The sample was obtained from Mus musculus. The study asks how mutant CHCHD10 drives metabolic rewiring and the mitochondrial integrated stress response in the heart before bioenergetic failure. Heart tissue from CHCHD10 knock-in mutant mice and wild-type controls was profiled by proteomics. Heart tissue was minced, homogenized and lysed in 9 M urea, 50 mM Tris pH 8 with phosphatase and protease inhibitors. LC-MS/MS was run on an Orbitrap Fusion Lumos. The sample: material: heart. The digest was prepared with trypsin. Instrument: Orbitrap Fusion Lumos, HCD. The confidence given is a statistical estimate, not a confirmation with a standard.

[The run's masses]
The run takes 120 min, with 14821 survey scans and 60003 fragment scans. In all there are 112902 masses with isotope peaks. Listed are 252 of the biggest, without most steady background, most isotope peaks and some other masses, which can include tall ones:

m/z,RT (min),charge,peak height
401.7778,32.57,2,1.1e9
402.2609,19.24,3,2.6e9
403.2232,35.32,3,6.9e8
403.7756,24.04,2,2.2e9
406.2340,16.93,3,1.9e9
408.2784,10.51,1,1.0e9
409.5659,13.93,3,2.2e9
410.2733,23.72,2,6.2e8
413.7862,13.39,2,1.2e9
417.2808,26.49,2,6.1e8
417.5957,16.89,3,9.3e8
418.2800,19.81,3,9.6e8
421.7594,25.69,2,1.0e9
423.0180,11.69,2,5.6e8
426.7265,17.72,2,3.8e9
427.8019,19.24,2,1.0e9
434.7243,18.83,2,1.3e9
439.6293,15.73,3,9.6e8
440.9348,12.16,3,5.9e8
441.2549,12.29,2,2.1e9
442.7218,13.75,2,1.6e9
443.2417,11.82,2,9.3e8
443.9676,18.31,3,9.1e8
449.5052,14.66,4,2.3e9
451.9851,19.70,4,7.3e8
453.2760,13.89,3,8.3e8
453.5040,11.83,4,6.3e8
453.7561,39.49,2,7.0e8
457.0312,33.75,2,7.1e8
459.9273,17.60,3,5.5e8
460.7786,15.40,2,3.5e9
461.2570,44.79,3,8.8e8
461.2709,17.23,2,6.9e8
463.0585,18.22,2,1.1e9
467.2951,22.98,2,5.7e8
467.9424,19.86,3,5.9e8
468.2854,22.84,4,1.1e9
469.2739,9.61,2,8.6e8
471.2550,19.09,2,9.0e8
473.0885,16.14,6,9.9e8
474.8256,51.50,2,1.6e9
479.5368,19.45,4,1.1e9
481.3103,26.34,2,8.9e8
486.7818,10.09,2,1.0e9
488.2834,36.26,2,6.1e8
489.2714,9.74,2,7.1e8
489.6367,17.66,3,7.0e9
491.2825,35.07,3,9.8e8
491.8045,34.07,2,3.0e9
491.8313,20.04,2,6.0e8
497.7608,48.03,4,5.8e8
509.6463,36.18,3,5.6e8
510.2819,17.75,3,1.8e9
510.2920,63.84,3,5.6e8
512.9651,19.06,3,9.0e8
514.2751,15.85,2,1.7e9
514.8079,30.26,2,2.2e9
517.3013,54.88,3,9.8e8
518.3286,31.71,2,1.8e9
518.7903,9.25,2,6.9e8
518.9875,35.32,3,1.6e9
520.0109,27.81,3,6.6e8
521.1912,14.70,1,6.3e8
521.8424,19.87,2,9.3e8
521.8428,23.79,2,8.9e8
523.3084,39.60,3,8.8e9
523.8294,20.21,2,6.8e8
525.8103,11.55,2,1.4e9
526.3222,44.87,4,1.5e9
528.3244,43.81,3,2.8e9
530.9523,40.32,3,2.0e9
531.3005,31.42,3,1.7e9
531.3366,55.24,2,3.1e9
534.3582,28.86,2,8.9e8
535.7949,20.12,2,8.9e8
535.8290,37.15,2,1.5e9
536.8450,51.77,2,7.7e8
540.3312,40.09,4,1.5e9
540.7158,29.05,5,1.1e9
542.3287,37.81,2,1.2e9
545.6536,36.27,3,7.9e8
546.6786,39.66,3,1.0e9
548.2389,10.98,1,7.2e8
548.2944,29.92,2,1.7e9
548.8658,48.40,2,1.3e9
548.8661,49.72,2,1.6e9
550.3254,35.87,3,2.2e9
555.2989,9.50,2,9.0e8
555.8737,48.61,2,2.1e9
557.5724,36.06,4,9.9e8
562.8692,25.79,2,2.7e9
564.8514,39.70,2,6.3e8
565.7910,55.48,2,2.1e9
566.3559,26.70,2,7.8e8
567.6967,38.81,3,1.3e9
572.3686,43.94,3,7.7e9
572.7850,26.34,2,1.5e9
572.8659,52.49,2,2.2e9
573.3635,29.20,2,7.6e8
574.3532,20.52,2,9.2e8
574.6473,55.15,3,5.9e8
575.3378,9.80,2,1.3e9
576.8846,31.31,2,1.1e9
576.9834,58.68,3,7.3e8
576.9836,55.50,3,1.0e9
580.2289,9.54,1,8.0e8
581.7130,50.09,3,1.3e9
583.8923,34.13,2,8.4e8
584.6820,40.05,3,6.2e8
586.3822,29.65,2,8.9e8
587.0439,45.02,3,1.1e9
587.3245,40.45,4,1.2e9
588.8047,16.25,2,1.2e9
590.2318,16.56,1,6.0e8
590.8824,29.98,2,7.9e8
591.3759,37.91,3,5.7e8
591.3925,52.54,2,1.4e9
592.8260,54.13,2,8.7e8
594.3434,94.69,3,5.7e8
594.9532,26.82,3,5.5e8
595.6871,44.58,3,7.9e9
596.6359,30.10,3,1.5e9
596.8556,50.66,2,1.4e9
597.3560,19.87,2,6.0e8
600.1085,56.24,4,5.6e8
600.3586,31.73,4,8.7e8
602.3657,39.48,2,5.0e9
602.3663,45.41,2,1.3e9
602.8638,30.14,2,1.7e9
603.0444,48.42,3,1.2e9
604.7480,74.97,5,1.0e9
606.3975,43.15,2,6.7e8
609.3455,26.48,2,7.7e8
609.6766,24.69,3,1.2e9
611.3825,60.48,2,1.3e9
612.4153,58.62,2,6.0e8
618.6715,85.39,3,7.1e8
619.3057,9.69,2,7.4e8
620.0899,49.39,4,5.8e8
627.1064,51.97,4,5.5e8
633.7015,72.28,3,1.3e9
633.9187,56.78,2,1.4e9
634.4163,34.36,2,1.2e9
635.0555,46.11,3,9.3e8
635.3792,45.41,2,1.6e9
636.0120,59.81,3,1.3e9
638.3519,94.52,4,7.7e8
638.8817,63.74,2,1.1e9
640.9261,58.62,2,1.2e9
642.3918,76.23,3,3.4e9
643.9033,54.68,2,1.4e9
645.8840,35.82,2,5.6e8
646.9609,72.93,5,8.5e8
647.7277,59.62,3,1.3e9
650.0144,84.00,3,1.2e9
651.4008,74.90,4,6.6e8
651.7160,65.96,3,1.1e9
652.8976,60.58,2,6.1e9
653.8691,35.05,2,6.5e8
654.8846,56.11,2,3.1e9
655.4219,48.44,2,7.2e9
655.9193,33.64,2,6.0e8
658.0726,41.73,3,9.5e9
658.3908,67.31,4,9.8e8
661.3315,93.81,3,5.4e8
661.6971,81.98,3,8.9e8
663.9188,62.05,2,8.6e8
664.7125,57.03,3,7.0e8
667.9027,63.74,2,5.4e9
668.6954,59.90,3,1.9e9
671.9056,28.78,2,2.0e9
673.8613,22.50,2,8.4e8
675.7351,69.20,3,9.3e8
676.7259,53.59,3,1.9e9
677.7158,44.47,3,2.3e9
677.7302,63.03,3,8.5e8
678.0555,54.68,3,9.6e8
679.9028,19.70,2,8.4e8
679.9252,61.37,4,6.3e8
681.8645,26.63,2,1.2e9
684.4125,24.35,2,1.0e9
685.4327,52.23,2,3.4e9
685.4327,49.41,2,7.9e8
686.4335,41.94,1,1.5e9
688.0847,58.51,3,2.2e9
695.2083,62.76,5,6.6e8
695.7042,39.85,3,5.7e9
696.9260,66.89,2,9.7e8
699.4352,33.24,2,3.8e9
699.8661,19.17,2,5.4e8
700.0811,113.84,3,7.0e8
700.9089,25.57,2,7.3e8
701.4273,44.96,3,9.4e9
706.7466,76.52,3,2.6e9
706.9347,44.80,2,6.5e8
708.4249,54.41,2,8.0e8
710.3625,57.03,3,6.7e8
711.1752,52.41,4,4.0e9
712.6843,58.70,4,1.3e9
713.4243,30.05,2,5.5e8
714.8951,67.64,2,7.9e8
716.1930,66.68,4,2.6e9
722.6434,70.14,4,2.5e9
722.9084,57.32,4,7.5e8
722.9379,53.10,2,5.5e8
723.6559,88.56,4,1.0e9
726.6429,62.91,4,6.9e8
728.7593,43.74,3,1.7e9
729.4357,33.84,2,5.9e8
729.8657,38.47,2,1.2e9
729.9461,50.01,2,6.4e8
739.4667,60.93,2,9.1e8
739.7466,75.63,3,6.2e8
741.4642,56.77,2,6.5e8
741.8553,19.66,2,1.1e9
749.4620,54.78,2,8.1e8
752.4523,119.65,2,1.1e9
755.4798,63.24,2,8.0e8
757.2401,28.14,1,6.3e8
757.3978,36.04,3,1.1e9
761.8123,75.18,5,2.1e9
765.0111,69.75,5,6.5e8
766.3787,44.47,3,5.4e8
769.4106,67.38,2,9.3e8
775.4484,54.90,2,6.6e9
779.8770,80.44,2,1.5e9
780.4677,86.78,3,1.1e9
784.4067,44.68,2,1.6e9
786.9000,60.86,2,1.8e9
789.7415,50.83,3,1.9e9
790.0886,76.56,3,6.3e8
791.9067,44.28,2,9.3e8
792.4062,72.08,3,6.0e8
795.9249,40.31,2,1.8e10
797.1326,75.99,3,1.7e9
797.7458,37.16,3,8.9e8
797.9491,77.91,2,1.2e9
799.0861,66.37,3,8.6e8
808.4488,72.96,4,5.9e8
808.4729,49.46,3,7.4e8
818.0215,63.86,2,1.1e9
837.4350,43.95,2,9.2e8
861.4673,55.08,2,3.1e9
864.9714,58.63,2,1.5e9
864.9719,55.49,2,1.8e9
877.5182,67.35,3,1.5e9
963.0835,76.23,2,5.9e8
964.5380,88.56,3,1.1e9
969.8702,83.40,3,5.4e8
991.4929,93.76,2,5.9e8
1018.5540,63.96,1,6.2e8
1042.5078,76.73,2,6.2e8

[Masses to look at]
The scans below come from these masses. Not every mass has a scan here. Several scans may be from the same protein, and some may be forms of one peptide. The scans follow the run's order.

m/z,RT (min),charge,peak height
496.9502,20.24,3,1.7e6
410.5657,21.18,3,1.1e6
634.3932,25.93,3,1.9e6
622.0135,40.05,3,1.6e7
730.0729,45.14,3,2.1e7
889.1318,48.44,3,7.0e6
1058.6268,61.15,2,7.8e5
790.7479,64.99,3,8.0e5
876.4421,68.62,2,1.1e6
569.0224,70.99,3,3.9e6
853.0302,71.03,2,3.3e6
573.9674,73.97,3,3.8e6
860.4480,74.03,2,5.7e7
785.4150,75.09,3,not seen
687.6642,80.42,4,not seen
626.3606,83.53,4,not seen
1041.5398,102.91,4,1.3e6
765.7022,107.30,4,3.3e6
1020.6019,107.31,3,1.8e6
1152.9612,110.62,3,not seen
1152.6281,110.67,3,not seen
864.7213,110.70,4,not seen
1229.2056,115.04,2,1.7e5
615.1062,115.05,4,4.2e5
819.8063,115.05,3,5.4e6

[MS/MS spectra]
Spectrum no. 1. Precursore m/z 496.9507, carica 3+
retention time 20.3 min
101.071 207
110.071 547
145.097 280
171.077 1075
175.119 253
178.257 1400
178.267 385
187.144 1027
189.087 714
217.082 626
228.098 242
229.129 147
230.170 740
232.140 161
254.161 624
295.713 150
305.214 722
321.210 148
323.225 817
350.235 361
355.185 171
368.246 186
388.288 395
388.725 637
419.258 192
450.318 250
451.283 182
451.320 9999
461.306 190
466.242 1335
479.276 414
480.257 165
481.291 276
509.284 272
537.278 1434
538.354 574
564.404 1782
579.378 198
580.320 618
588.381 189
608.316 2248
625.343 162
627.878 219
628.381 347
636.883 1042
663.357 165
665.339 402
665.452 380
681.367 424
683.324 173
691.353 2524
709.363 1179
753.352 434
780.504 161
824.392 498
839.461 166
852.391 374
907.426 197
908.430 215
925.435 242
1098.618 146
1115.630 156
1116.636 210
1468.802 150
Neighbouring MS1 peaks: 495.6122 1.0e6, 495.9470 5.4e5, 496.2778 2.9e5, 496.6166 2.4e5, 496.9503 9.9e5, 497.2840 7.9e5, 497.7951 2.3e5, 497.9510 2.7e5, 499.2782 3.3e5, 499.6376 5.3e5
Top hit: TDPRPDAATIK(tmtpro) (secure)
Peak labels: {"189.087": "a2", "217.082": "b2", "305.214": "intact tag", "451.320": "y1", "466.242": "internal DPRP", "537.278": "internal PRPDA", "564.404": "y2", "608.316": "internal PRPDAA", "627.878": "y9-H2O 2+", "636.883": "y9 2+", "665.452": "y3", "753.352": "b7", "824.392": "b8", "907.426": "b9-H2O", "908.430": "b9-H2O M+1", "925.435": "b9"}

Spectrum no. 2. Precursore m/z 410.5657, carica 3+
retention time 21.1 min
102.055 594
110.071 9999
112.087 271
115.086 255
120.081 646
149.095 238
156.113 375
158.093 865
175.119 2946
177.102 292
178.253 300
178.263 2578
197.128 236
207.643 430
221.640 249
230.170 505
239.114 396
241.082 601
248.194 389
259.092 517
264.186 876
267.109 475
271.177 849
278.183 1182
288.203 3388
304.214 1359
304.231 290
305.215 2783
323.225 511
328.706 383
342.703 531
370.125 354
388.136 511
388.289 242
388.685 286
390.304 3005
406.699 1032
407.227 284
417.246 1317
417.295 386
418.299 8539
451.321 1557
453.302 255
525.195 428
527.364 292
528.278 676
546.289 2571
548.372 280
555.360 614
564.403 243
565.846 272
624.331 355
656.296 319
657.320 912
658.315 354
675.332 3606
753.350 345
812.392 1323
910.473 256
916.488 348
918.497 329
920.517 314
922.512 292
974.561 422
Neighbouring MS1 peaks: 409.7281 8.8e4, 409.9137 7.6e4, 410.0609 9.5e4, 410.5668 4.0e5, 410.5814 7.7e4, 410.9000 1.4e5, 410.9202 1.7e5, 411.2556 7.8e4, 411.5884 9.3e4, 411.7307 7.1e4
Top hit: (tmtpro)-LHEEELR (favoured); or (tmtpro)-IHEEEIR (outside chance)
Mass alone cannot separate the I and L versions.
Peak labels for the first candidate: {"102.055": "E immonium", "110.071": "H immonium", "112.087": "R-NH3 immonium", "158.093": "y1-NH3", "175.119": "y1", "239.114": "internal HE-CO", "241.082": "internal EE-H2O", "259.092": "internal EE", "267.109": "internal HE", "271.177": "y2-NH3", "278.183": "b2 2+", "288.203": "y2", "305.215": "intact tag", "342.703": "b3 2+", "370.125": "internal EEE-H2O", "388.136": "internal EEE", "390.304": "a1", "406.699": "y6 2+", "407.227": "b4 2+", "417.246": "y3", "418.299": "b1", "525.195": "internal HEEE", "527.364": "a2", "528.278": "y4-H2O", "546.289": "y4", "555.360": "b2", "657.320": "y5-H2O", "675.332": "y5", "812.392": "y6"}

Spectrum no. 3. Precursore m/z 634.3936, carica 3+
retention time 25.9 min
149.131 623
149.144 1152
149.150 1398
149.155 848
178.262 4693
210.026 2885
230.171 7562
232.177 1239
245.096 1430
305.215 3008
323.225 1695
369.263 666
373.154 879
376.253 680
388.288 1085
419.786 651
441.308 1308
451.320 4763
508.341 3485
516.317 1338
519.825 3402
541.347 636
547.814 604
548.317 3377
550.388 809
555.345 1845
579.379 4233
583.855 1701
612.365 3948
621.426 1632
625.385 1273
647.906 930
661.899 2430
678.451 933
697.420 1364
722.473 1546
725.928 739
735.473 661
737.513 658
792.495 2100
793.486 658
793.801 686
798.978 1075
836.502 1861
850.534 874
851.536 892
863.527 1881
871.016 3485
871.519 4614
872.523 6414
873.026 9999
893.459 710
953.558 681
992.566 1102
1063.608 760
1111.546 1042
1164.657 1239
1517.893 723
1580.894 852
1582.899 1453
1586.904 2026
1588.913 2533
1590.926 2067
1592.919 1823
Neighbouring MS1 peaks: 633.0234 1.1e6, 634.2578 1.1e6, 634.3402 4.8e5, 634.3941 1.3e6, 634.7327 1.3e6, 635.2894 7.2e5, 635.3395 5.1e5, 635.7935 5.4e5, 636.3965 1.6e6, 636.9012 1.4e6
Top hit: (tmtpro)-K(tmtpro)TAEAGGVAGK(tmtpro) (secure)
Peak labels: {"305.215": "intact tag", "369.263": "b1 2+", "419.786": "b2 2+", "451.320": "y1", "508.341": "y2", "519.825": "b4 2+", "555.345": "b5 2+", "579.379": "y3", "583.855": "b6 2+", "612.365": "b7 2+", "661.899": "b8 2+", "678.451": "y4", "697.420": "b9 2+", "725.928": "b10 2+", "735.473": "y5", "737.513": "b1", "792.495": "y6", "863.527": "y7", "992.566": "y8", "1063.608": "y9", "1164.657": "y10"}

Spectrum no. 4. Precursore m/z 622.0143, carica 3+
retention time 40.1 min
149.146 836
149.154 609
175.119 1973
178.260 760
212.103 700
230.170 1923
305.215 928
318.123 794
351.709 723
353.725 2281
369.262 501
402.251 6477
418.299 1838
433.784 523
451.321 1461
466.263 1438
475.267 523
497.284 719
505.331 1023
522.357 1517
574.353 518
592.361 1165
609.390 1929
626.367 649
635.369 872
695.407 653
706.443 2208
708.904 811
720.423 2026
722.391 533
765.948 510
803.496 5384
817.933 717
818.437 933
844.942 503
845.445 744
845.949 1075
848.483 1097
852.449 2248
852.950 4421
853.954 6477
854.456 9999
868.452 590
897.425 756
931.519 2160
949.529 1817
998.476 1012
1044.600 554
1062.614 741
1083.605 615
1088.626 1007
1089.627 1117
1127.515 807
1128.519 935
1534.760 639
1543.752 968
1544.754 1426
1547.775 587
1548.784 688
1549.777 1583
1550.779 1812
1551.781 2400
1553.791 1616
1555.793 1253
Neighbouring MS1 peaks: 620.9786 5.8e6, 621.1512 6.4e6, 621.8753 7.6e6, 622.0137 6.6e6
Top hit: (tmtpro)-K(tmtpro)ETGASSFLC(cam)R (probable)
Peak labels: {"175.119": "y1", "305.215": "intact tag", "318.123": "y2-NH3", "369.262": "b1 2+", "433.784": "b2 2+", "626.367": "b7-H2O 2+", "635.369": "b7 2+", "708.904": "b8 2+", "897.425": "y8", "998.476": "y9", "1127.515": "y10", "1128.519": "y10 M+1"}

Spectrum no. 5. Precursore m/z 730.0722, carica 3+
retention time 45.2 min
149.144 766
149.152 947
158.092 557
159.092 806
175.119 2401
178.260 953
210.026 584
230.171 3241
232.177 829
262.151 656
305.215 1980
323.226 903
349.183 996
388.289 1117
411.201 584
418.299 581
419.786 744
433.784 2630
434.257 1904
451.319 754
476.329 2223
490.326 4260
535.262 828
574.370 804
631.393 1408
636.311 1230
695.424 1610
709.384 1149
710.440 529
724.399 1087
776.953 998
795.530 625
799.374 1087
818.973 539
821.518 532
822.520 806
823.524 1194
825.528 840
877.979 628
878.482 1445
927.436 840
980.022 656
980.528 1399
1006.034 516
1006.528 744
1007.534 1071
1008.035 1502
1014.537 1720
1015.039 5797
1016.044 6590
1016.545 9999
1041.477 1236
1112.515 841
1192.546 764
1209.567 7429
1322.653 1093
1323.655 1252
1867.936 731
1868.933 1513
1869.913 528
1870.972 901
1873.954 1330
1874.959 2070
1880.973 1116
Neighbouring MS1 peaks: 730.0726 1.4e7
Top hit: (tmtpro)-EK(tmtpro)LPANQYTWSSR (secure)
Peak labels: {"158.092": "y1-NH3", "159.092": "W immonium", "175.119": "y1", "262.151": "y2", "305.215": "intact tag", "349.183": "y3", "411.201": "internal PANQ", "433.784": "b2 2+", "434.257": "b1", "490.326": "b3 2+", "535.262": "y4", "574.370": "b5 2+", "631.393": "b6 2+", "636.311": "y5", "695.424": "b7 2+", "724.399": "precursor-NH3 3+", "776.953": "b8 2+", "799.374": "y6", "877.979": "y12 2+", "927.436": "y7", "1041.477": "y8", "1112.515": "y9", "1192.546": "y10-NH3", "1209.567": "y10", "1322.653": "y11", "1323.655": "y11 M+1"}

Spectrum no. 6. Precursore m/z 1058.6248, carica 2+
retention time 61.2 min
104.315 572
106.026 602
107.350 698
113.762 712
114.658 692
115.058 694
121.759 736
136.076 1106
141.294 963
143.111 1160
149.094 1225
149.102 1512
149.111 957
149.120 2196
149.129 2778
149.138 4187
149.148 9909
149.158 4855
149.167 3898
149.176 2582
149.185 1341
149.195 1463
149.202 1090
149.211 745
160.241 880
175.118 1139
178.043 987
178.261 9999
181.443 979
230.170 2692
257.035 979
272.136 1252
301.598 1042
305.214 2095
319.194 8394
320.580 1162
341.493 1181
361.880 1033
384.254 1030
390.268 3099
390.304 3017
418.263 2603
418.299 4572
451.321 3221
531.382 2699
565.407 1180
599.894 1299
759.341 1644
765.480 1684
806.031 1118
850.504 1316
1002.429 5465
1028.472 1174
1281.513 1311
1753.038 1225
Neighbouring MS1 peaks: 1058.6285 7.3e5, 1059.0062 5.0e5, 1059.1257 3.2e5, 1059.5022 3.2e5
Top hit: no confident match

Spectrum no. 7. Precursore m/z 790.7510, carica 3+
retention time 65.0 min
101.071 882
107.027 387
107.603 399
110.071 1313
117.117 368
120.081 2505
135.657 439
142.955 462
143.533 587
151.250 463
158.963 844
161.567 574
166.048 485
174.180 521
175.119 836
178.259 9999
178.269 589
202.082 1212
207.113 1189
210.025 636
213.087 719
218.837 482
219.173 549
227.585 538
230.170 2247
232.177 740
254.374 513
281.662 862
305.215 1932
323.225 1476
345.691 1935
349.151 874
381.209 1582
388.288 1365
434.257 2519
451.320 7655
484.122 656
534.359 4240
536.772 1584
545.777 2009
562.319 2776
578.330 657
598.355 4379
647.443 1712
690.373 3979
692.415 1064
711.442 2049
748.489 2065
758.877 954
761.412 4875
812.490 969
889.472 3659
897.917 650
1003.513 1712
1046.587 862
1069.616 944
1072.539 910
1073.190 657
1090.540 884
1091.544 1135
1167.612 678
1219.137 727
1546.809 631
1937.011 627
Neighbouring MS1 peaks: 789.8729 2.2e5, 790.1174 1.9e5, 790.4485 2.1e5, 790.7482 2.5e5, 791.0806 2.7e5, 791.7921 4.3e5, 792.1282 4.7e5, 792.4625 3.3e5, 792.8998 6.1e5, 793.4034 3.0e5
Top hit: (tmtpro)-EQQAQNSFSSFTLM(ox)K(tmtpro) (secure)
Peak labels: {"101.071": "Q immonium", "120.081": "F immonium", "202.082": "internal NS", "305.215": "intact tag", "349.151": "internal NSF", "434.257": "b1", "451.320": "y1", "534.359": "y2-CH4SO", "562.319": "b2", "598.355": "y2", "647.443": "y3-CH4SO", "690.373": "b3", "711.442": "y3", "748.489": "y4-CH4SO", "761.412": "b4", "812.490": "y4", "889.472": "b5", "1003.513": "b6", "1046.587": "y6", "1069.616": "y7-CH4SO", "1072.539": "b7-H2O", "1090.540": "b7", "1091.544": "b7 M+1"}

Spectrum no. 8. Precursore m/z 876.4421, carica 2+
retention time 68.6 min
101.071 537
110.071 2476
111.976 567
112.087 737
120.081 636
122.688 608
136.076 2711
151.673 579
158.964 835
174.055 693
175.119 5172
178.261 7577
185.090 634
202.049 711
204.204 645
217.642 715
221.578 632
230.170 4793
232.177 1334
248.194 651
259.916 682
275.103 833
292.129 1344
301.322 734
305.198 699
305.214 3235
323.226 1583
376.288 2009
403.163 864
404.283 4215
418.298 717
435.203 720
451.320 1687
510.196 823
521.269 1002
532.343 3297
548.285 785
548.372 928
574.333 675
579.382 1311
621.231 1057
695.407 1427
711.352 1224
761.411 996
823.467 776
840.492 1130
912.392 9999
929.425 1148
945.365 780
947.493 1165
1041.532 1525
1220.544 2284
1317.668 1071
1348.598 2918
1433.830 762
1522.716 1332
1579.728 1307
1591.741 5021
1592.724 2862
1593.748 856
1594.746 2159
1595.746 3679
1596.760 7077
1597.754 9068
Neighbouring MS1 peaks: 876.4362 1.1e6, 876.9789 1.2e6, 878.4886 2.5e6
Top hit: (tmtpro)-VQYQW(diox)YLMER (probable)
Peak labels: {"101.071": "Q immonium", "112.087": "R-NH3 immonium", "136.076": "Y immonium", "175.119": "y1", "305.214": "intact tag", "376.288": "a1", "404.283": "b1", "435.203": "y3", "510.196": "internal YQW(diox)", "532.343": "b2", "548.285": "y4", "695.407": "b3", "711.352": "y5", "823.467": "b4", "912.392": "y6-NH3", "929.425": "y6", "1041.532": "b5", "1220.544": "y8", "1317.668": "b7", "1348.598": "y9"}

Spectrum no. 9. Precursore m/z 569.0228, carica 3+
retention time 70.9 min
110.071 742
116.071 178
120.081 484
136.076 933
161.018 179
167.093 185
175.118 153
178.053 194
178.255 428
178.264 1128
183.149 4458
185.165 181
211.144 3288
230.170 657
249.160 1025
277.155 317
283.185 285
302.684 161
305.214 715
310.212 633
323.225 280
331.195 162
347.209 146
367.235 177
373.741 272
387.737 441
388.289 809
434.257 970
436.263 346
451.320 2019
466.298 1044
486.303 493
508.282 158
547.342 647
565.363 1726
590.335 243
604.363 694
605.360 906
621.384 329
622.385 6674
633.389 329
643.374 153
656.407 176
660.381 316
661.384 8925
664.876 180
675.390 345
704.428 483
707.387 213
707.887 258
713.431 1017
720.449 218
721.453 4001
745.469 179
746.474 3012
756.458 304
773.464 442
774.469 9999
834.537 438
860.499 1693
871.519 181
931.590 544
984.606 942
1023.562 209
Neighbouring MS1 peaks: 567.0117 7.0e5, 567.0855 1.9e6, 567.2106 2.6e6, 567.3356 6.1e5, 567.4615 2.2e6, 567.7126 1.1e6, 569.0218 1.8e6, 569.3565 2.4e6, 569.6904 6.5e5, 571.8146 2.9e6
Top hit: (tmtpro)-ELGGIPIVGNK(tmtpro) (secure)
Peak labels: {"183.149": "internal IP-CO", "211.144": "internal IP", "283.185": "y2 2+", "305.214": "intact tag", "310.212": "internal PIV", "367.235": "internal PIVG", "434.257": "b1", "451.320": "y1", "466.298": "y6 2+", "547.342": "b2", "565.363": "y2", "604.363": "b3", "605.360": "y3-NH3", "622.385": "y3", "633.389": "a4", "643.374": "b4-H2O", "661.384": "b4", "704.428": "y4-NH3", "721.453": "y4", "746.474": "a5", "756.458": "b5-H2O", "774.469": "b5", "834.537": "y5", "871.519": "b6", "931.590": "y6", "984.606": "b7"}

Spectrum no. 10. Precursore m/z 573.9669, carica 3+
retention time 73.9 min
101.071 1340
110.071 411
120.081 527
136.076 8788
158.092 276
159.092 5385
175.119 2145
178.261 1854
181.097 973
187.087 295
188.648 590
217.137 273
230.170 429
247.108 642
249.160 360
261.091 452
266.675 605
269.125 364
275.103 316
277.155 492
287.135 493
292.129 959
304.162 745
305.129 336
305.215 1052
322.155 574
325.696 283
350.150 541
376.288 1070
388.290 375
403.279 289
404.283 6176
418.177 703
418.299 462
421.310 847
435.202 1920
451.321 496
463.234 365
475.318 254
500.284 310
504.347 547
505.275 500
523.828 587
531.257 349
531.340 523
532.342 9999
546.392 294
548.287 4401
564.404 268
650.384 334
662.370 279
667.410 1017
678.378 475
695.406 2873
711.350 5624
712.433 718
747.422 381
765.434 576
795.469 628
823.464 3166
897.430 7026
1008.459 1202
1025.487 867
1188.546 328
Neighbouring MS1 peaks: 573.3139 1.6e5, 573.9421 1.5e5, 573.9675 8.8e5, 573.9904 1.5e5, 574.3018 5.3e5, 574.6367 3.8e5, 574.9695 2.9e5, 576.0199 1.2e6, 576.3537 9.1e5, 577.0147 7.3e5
Relative to scan 8, the neutral mass is about 31.99 Da lighter. Shared peaks include that scan's b1, b2, b3, b4, y1, y3, y4 and y5. Shifted by that mass: scan 8's y6 to 897.430, y8 to 1188.546.
Top hit: (tmtpro)-VQYQWYLMER (secure)
Peak labels: {"101.071": "Q immonium", "136.076": "Y immonium", "158.092": "y1-NH3", "159.092": "W immonium", "175.119": "y1", "249.160": "internal YL-CO", "261.091": "internal ME", "277.155": "internal YL", "287.135": "y2-NH3", "292.129": "internal QY", "304.162": "y2", "305.215": "intact tag", "322.155": "internal WY-CO", "350.150": "internal WY", "376.288": "a1", "404.283": "b1", "418.177": "y3-NH3", "435.202": "y3", "463.234": "internal WYL", "504.347": "a2", "531.257": "y4-NH3", "532.342": "b2", "548.287": "y4", "667.410": "a3", "678.378": "b3-NH3", "695.406": "b3", "711.350": "y5", "795.469": "a4", "823.464": "b4", "897.430": "y6", "1008.459": "y7-NH3", "1025.487": "y7", "1188.546": "y8"}

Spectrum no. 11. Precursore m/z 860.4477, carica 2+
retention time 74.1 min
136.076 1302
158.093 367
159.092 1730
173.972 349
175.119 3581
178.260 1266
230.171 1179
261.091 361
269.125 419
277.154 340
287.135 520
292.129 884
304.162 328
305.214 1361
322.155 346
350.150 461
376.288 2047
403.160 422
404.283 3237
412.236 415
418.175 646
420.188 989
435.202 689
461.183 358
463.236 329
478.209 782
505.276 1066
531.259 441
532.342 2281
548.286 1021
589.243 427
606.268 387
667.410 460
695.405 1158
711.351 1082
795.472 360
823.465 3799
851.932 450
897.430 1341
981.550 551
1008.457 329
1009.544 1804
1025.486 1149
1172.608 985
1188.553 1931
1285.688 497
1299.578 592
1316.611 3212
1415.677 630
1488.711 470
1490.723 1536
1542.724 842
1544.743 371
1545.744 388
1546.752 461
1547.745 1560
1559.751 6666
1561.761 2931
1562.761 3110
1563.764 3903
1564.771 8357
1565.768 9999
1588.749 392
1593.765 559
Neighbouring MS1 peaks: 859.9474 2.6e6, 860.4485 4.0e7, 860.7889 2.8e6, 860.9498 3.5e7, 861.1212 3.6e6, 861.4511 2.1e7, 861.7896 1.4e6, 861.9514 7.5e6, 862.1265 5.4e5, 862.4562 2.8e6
The same neutral mass as scan 10, at another charge and at about the same time. Shared peaks include scan 10's y1, y2, y3, y4, y5, y6, y7 and y8.
Top hit: (tmtpro)-VQYQWYLMER (secure)
Peak labels: {"136.076": "Y immonium", "158.093": "y1-NH3", "159.092": "W immonium", "175.119": "y1", "261.091": "internal ME", "277.154": "internal YL", "287.135": "y2-NH3", "292.129": "internal QY", "304.162": "y2", "305.214": "intact tag", "322.155": "internal WY-CO", "350.150": "internal WY", "376.288": "a1", "404.283": "b1", "418.175": "y3-NH3", "420.188": "internal QYQ", "435.202": "y3", "463.236": "internal WYL", "478.209": "internal YQW", "531.259": "y4-NH3", "532.342": "b2", "548.286": "y4", "606.268": "internal QYQW", "667.410": "a3", "695.405": "b3", "711.351": "y5", "795.472": "a4", "823.465": "b4", "851.932": "precursor-NH3 2+", "897.430": "y6", "981.550": "a5", "1008.457": "y7-NH3", "1009.544": "b5", "1025.486": "y7", "1172.608": "b6", "1188.553": "y8", "1285.688": "b7", "1299.578": "y9-NH3", "1316.611": "y9"}

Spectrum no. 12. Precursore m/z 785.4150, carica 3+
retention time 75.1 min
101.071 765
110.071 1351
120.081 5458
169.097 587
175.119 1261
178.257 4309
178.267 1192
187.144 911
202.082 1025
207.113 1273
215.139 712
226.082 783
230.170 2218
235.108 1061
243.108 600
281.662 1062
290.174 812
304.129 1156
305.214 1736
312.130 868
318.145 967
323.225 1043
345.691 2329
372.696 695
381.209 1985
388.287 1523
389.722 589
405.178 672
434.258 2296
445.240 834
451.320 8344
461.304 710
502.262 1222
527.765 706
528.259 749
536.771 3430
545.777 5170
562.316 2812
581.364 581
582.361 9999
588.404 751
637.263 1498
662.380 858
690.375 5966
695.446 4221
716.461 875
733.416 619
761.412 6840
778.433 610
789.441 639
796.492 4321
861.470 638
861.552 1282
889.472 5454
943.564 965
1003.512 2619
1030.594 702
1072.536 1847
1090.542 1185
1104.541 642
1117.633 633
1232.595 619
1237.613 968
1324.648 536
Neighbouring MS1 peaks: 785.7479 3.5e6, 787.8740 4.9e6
Compared with scan 7, this peptide measures about 16.01 Da lighter. Recurring here: scan 7's b1, b2, b3, b4, b5, b6, b7 and y1. Shifted by that mass: scan 7's y2 to 582.361, y3 to 695.446, y4 to 796.492, y6 to 1030.594.
Top hit: (tmtpro)-EQQAQNSFSSFTLMK(tmtpro) (secure)
Peak labels: {"101.071": "Q immonium", "120.081": "F immonium", "187.144": "internal TL-CO", "202.082": "internal NS", "207.113": "internal SF-CO", "215.139": "internal TL", "235.108": "internal SF", "243.108": "internal QN", "305.214": "intact tag", "434.258": "b1", "451.320": "y1", "562.316": "b2", "582.361": "y2", "662.380": "a3", "690.375": "b3", "695.446": "y3", "733.416": "a4", "761.412": "b4", "796.492": "y4", "861.470": "a5", "889.472": "b5", "943.564": "y5", "1003.512": "b6", "1030.594": "y6", "1072.536": "b7-H2O", "1090.542": "b7", "1117.633": "y7", "1237.613": "b8", "1324.648": "b9"}

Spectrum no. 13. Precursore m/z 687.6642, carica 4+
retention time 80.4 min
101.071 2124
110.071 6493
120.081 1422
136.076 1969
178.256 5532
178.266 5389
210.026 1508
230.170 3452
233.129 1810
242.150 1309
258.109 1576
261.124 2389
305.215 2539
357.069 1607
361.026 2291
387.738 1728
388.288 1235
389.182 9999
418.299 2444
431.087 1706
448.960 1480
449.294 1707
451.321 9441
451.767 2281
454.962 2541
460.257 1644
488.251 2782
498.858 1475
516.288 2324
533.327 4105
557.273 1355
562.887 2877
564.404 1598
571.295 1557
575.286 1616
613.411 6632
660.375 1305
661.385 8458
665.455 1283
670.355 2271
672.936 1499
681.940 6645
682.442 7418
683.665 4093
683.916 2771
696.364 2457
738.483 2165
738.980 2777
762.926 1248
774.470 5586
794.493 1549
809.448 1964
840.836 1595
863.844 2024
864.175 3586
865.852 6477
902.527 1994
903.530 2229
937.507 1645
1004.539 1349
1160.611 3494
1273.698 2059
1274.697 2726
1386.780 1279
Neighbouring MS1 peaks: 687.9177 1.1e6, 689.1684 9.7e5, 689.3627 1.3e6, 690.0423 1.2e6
Top hit: none found
A peptide near this m/z would explain some peaks: (tmtpro)-NYNLQMSLETLK(tmtpro)/3 at m/z 688.06, with y1 451.321, y2 564.404, y3 665.455, b3 696.364, y4 794.493, b4 809.448, b5 937.507

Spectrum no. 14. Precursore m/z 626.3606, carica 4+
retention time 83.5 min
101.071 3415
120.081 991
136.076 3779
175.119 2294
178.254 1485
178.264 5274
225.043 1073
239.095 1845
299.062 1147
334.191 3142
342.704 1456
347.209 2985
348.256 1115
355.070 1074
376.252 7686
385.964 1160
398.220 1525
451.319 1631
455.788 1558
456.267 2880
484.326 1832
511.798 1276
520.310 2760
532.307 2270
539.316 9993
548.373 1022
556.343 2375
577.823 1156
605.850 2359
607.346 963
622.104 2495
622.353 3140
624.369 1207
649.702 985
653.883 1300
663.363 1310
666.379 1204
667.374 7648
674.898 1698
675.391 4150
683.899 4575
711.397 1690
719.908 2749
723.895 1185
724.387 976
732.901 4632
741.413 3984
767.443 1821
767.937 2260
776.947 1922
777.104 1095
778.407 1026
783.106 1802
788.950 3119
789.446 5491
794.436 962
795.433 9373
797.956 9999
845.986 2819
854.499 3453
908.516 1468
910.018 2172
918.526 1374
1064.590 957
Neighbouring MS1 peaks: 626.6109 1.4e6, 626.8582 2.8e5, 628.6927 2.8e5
Top hit: (tmtpro)-AYQQILDVLDENRRPVLR (secure)
Peak labels: {"101.071": "Q immonium", "136.076": "Y immonium", "175.119": "y1", "347.209": "y8 3+", "348.256": "a1", "376.252": "b1", "455.788": "y7 2+", "456.267": "y11 3+", "484.326": "y4", "511.798": "y8-NH3 2+", "520.310": "y8 2+", "532.307": "y13 3+", "539.316": "b2", "577.823": "y9 2+", "622.104": "precursor-NH3 4+", "622.353": "precursor-NH3 4+ M+1", "667.374": "b3", "674.898": "y11-H2O 2+", "675.391": "y11-NH3 2+", "683.899": "y11 2+", "732.901": "y12-NH3 2+", "741.413": "y12 2+", "767.443": "a4", "778.407": "b4-NH3", "788.950": "y13-H2O 2+", "789.446": "y13-NH3 2+", "795.433": "b4", "797.956": "y13 2+", "845.986": "y14-NH3 2+", "854.499": "y14 2+", "908.516": "b5", "910.018": "y15-NH3 2+", "918.526": "y15 2+"}

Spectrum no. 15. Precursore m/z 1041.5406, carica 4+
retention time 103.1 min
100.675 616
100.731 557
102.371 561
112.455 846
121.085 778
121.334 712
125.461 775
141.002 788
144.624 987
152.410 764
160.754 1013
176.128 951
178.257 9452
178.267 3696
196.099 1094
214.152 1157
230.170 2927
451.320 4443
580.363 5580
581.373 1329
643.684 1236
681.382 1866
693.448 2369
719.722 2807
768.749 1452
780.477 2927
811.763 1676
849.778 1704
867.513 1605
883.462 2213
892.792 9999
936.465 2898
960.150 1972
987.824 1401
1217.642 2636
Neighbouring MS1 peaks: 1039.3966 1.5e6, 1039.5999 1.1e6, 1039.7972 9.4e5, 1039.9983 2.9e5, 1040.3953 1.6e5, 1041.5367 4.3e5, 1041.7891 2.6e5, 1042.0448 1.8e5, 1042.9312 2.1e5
Top hit: no peptide assigned

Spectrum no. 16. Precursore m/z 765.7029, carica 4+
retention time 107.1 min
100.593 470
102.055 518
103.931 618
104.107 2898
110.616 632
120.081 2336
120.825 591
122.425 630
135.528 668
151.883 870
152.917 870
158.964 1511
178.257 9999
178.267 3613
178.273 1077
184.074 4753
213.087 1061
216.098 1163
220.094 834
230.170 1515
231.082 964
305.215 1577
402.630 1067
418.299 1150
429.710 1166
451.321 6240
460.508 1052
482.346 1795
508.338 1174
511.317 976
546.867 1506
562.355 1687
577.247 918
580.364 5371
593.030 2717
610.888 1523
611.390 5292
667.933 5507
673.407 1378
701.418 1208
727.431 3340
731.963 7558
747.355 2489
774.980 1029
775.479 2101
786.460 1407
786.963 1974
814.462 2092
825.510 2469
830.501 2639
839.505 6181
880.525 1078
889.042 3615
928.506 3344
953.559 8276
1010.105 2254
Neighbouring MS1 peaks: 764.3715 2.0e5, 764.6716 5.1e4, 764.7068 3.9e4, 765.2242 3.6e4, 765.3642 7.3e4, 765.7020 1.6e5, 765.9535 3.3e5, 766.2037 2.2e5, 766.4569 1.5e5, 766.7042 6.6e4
Top hit: (tmtpro)-LIK(tmtpro)EELQSQVELLNSFEK(tmtpro) (secure)
Peak labels: {"102.055": "E immonium", "120.081": "F immonium", "216.098": "internal QS", "305.215": "intact tag", "418.299": "b1", "451.321": "y1", "482.346": "b3 2+", "546.867": "b4 2+", "562.355": "y2-H2O", "580.364": "y2", "611.390": "b5 2+", "667.933": "b6 2+", "727.431": "y3", "731.963": "b7 2+", "775.479": "b8 2+", "814.462": "y4", "830.501": "b9-H2O 2+", "839.505": "b9 2+", "880.525": "b10-NH3 2+", "889.042": "b10 2+", "928.506": "y5", "953.559": "b11 2+", "1010.105": "b12 2+"}

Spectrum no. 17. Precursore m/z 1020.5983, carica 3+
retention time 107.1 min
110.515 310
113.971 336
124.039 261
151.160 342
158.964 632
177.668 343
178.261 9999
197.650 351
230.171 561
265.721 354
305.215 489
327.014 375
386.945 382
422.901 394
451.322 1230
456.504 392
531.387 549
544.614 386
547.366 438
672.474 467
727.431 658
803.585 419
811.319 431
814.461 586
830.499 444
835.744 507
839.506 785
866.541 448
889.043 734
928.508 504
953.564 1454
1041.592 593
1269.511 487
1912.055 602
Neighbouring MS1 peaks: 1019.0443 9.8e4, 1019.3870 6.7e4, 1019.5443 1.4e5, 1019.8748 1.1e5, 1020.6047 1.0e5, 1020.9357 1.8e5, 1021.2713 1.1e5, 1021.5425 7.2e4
The same neutral mass as scan 16, at another charge and at about the same time. Shared peaks include scan 16's b9 2+, b10 2+, b11 2+, y1, y3, y4 and y5.
Top hit: (tmtpro)-LIK(tmtpro)EELQSQVELLNSFEK(tmtpro) (secure)
Peak labels: {"305.215": "intact tag", "451.322": "y1", "531.387": "b2", "727.431": "y3", "814.461": "y4", "830.499": "b9-H2O 2+", "839.506": "b9 2+", "889.043": "b10 2+", "928.508": "y5", "953.564": "b11 2+", "1041.592": "y6"}

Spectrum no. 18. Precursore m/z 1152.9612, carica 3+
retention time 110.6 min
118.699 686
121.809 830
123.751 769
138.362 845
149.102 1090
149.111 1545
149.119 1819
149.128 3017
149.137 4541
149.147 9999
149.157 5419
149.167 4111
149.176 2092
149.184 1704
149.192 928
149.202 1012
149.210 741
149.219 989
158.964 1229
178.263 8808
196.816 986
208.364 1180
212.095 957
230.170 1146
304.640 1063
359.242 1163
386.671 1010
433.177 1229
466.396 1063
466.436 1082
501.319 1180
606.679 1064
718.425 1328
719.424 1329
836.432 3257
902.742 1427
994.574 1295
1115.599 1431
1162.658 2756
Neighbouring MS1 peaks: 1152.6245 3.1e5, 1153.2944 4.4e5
Top hit: (tmtpro)-LDSTDIYNELK(tmtpro)ETYPAYLPLYVAR via the M+1 peak (uncertain)
Peak labels: {"718.425": "y6", "719.424": "y6 M+1", "836.432": "b5", "994.574": "y8", "1162.658": "y10"}

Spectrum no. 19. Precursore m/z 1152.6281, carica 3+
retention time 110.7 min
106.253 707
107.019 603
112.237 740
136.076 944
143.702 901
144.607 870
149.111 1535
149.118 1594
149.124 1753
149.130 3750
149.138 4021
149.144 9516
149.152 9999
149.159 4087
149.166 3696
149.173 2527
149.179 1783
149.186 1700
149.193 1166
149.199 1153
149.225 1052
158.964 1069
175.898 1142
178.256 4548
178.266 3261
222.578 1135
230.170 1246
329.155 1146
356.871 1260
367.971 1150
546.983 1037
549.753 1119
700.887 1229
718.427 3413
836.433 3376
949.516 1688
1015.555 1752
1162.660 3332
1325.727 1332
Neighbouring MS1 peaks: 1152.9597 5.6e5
Top hit: (tmtpro)-LDSTDIYNELK(tmtpro)ETYPAYLPLYVAR (probable)
Peak labels: {"136.076": "Y immonium", "718.427": "y6", "836.433": "b5", "949.516": "b6", "1015.555": "b12 2+", "1162.660": "y10", "1325.727": "y11"}

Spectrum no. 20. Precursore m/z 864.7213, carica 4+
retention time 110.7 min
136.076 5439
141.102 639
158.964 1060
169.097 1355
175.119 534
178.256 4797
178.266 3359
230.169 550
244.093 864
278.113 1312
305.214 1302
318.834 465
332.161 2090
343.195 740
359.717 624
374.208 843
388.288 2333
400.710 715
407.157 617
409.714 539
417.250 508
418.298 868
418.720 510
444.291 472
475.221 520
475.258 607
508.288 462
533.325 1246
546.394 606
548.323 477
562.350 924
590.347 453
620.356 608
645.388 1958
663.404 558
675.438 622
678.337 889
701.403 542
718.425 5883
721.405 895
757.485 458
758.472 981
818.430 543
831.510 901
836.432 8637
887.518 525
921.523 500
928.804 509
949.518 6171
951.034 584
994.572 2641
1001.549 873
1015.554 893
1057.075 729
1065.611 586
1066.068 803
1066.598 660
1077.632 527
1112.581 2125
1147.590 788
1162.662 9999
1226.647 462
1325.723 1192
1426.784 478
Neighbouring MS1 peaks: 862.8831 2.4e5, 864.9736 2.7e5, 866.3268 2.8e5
The same neutral mass as scan 19, at another charge and at about the same time. Shared peaks include that scan's b5, b6, b12 2+, y6, y10 and y11.
Top hit: (tmtpro)-LDSTDIYNELK(tmtpro)ETYPAYLPLYVAR (secure)
Peak labels: {"136.076": "Y immonium", "141.102": "internal PA-CO", "169.097": "internal PA", "175.119": "y1", "244.093": "internal NE", "278.113": "internal YN", "305.214": "intact tag", "332.161": "internal YPA", "359.717": "y6 2+", "374.208": "internal YLP", "407.157": "internal YNE", "418.298": "b1", "508.288": "y4", "533.325": "b2", "546.394": "internal LK(tmtpro)", "562.350": "internal K(tmtpro)E", "620.356": "b3", "645.388": "internal K(tmtpro)ET-H2O", "663.404": "internal K(tmtpro)ET", "675.438": "internal ELK(tmtpro)", "701.403": "y6-NH3", "718.425": "y6", "721.405": "b4", "831.510": "y7", "836.432": "b5", "921.523": "a6", "949.518": "b6", "951.034": "b11 2+", "994.572": "y8", "1015.554": "b12 2+", "1057.075": "b13-H2O 2+", "1065.611": "y9", "1066.068": "b13 2+", "1112.581": "b7", "1162.662": "y10", "1325.723": "y11", "1426.784": "y12"}

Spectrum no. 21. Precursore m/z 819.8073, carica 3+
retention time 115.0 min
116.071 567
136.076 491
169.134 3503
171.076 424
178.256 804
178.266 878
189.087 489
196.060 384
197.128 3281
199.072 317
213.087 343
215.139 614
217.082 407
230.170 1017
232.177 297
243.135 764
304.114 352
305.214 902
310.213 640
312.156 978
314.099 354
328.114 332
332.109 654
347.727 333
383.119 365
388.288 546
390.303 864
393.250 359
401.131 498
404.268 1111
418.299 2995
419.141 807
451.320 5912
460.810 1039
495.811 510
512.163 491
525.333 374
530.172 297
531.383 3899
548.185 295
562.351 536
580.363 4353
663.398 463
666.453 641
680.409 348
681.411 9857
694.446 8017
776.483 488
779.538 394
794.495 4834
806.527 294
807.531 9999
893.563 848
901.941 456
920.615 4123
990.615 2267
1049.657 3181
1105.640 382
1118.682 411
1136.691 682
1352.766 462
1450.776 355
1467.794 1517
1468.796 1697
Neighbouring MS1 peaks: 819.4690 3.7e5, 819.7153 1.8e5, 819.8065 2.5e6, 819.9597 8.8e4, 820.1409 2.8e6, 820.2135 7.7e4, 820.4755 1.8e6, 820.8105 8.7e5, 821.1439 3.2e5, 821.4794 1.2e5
Top hit: (tmtpro)-LLYLLESTDDPVITEK(tmtpro) (secure)
Peak labels: {"136.076": "Y immonium", "169.134": "internal PV-CO", "171.076": "internal ST-H2O", "189.087": "internal ST", "197.128": "internal PV", "199.072": "internal ES-H2O", "213.087": "internal DP", "215.139": "internal IT", "217.082": "internal ES", "243.135": "internal LE", "304.114": "internal STD", "305.214": "intact tag", "310.213": "internal PVI", "312.156": "internal DPV", "314.099": "internal TDD-H2O", "328.114": "internal DDP", "332.109": "internal TDD", "390.303": "a1", "418.299": "b1", "419.141": "internal STDD", "451.320": "y1", "495.811": "y6 2+", "531.383": "b2", "562.351": "y2-H2O", "580.363": "y2", "663.398": "y3-H2O", "666.453": "a3", "681.411": "y3", "694.446": "b3", "776.483": "y4-H2O", "779.538": "a4", "794.495": "y4", "807.531": "b4", "893.563": "y5", "920.615": "b5", "990.615": "y6", "1049.657": "b6", "1105.640": "y7", "1118.682": "b7-H2O", "1136.691": "b7", "1352.766": "b9", "1467.794": "b10", "1468.796": "b10 M+1"}

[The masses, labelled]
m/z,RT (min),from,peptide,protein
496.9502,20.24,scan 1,TDPRPDAATIK(tmtpro),Tpp2
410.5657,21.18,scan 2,(tmtpro)-LHEEELR (I or L uncertain),Prph (or a close relative)
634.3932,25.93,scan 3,(tmtpro)-K(tmtpro)TAEAGGVAGK(tmtpro),Parp1
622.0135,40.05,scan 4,(tmtpro)-K(tmtpro)ETGASSFLC(cam)R,Tpp2
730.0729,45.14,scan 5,(tmtpro)-EK(tmtpro)LPANQYTWSSR,Tpp2
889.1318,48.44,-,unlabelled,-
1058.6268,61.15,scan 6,unlabelled,-
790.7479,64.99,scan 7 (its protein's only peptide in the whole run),(tmtpro)-EQQAQNSFSSFTLM(ox)K(tmtpro),Nagk (rests on one peptide)
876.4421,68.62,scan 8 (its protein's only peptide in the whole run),(tmtpro)-VQYQW(diox)YLMER,Ndufa1 (rests on one peptide)
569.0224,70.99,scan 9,(tmtpro)-ELGGIPIVGNK(tmtpro),Armc10
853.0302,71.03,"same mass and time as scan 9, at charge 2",(tmtpro)-ELGGIPIVGNK(tmtpro),Armc10
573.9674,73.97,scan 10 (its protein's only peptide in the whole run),(tmtpro)-VQYQWYLMER,Ndufa1 (rests on one peptide)
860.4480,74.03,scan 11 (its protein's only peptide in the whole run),(tmtpro)-VQYQWYLMER,Ndufa1 (rests on one peptide)
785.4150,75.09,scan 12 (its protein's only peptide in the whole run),(tmtpro)-EQQAQNSFSSFTLMK(tmtpro),Nagk (rests on one peptide)
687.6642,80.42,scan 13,unlabelled,-
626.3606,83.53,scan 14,(tmtpro)-AYQQILDVLDENRRPVLR,Mff
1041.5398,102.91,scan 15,unlabelled,-
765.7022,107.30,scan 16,(tmtpro)-LIK(tmtpro)EELQSQVELLNSFEK(tmtpro),Tpp2
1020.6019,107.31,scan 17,(tmtpro)-LIK(tmtpro)EELQSQVELLNSFEK(tmtpro),Tpp2
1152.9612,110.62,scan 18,(tmtpro)-LDSTDIYNELK(tmtpro)ETYPAYLPLYVAR via the M+1 peak (uncertain),"Tpp2, if the peptide is right"
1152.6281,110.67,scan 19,(tmtpro)-LDSTDIYNELK(tmtpro)ETYPAYLPLYVAR,Tpp2
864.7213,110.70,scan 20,(tmtpro)-LDSTDIYNELK(tmtpro)ETYPAYLPLYVAR,Tpp2
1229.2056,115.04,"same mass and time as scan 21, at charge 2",(tmtpro)-LLYLLESTDDPVITEK(tmtpro),Armc10
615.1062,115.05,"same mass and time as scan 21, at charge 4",(tmtpro)-LLYLLESTDDPVITEK(tmtpro),Armc10
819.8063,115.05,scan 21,(tmtpro)-LLYLLESTDDPVITEK(tmtpro),Armc10

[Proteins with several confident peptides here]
- Scans 1, 4, 5, 16, 17, 19 and 20: 5 peptides of Tripeptidyl-peptidase 2 (Tpp2, Q64514). These scans cover residues 19-29, 169-186, 400-412, 1049-1072 and 1113-1123 of its 1262 residues. Scan 18 may belong here too.
- Scans 9 and 21: 2 peptides of Armadillo repeat-containing protein 10 (Armc10, Q9D0L7). These scans cover residues 64-79 and 99-109 of its 306 residues.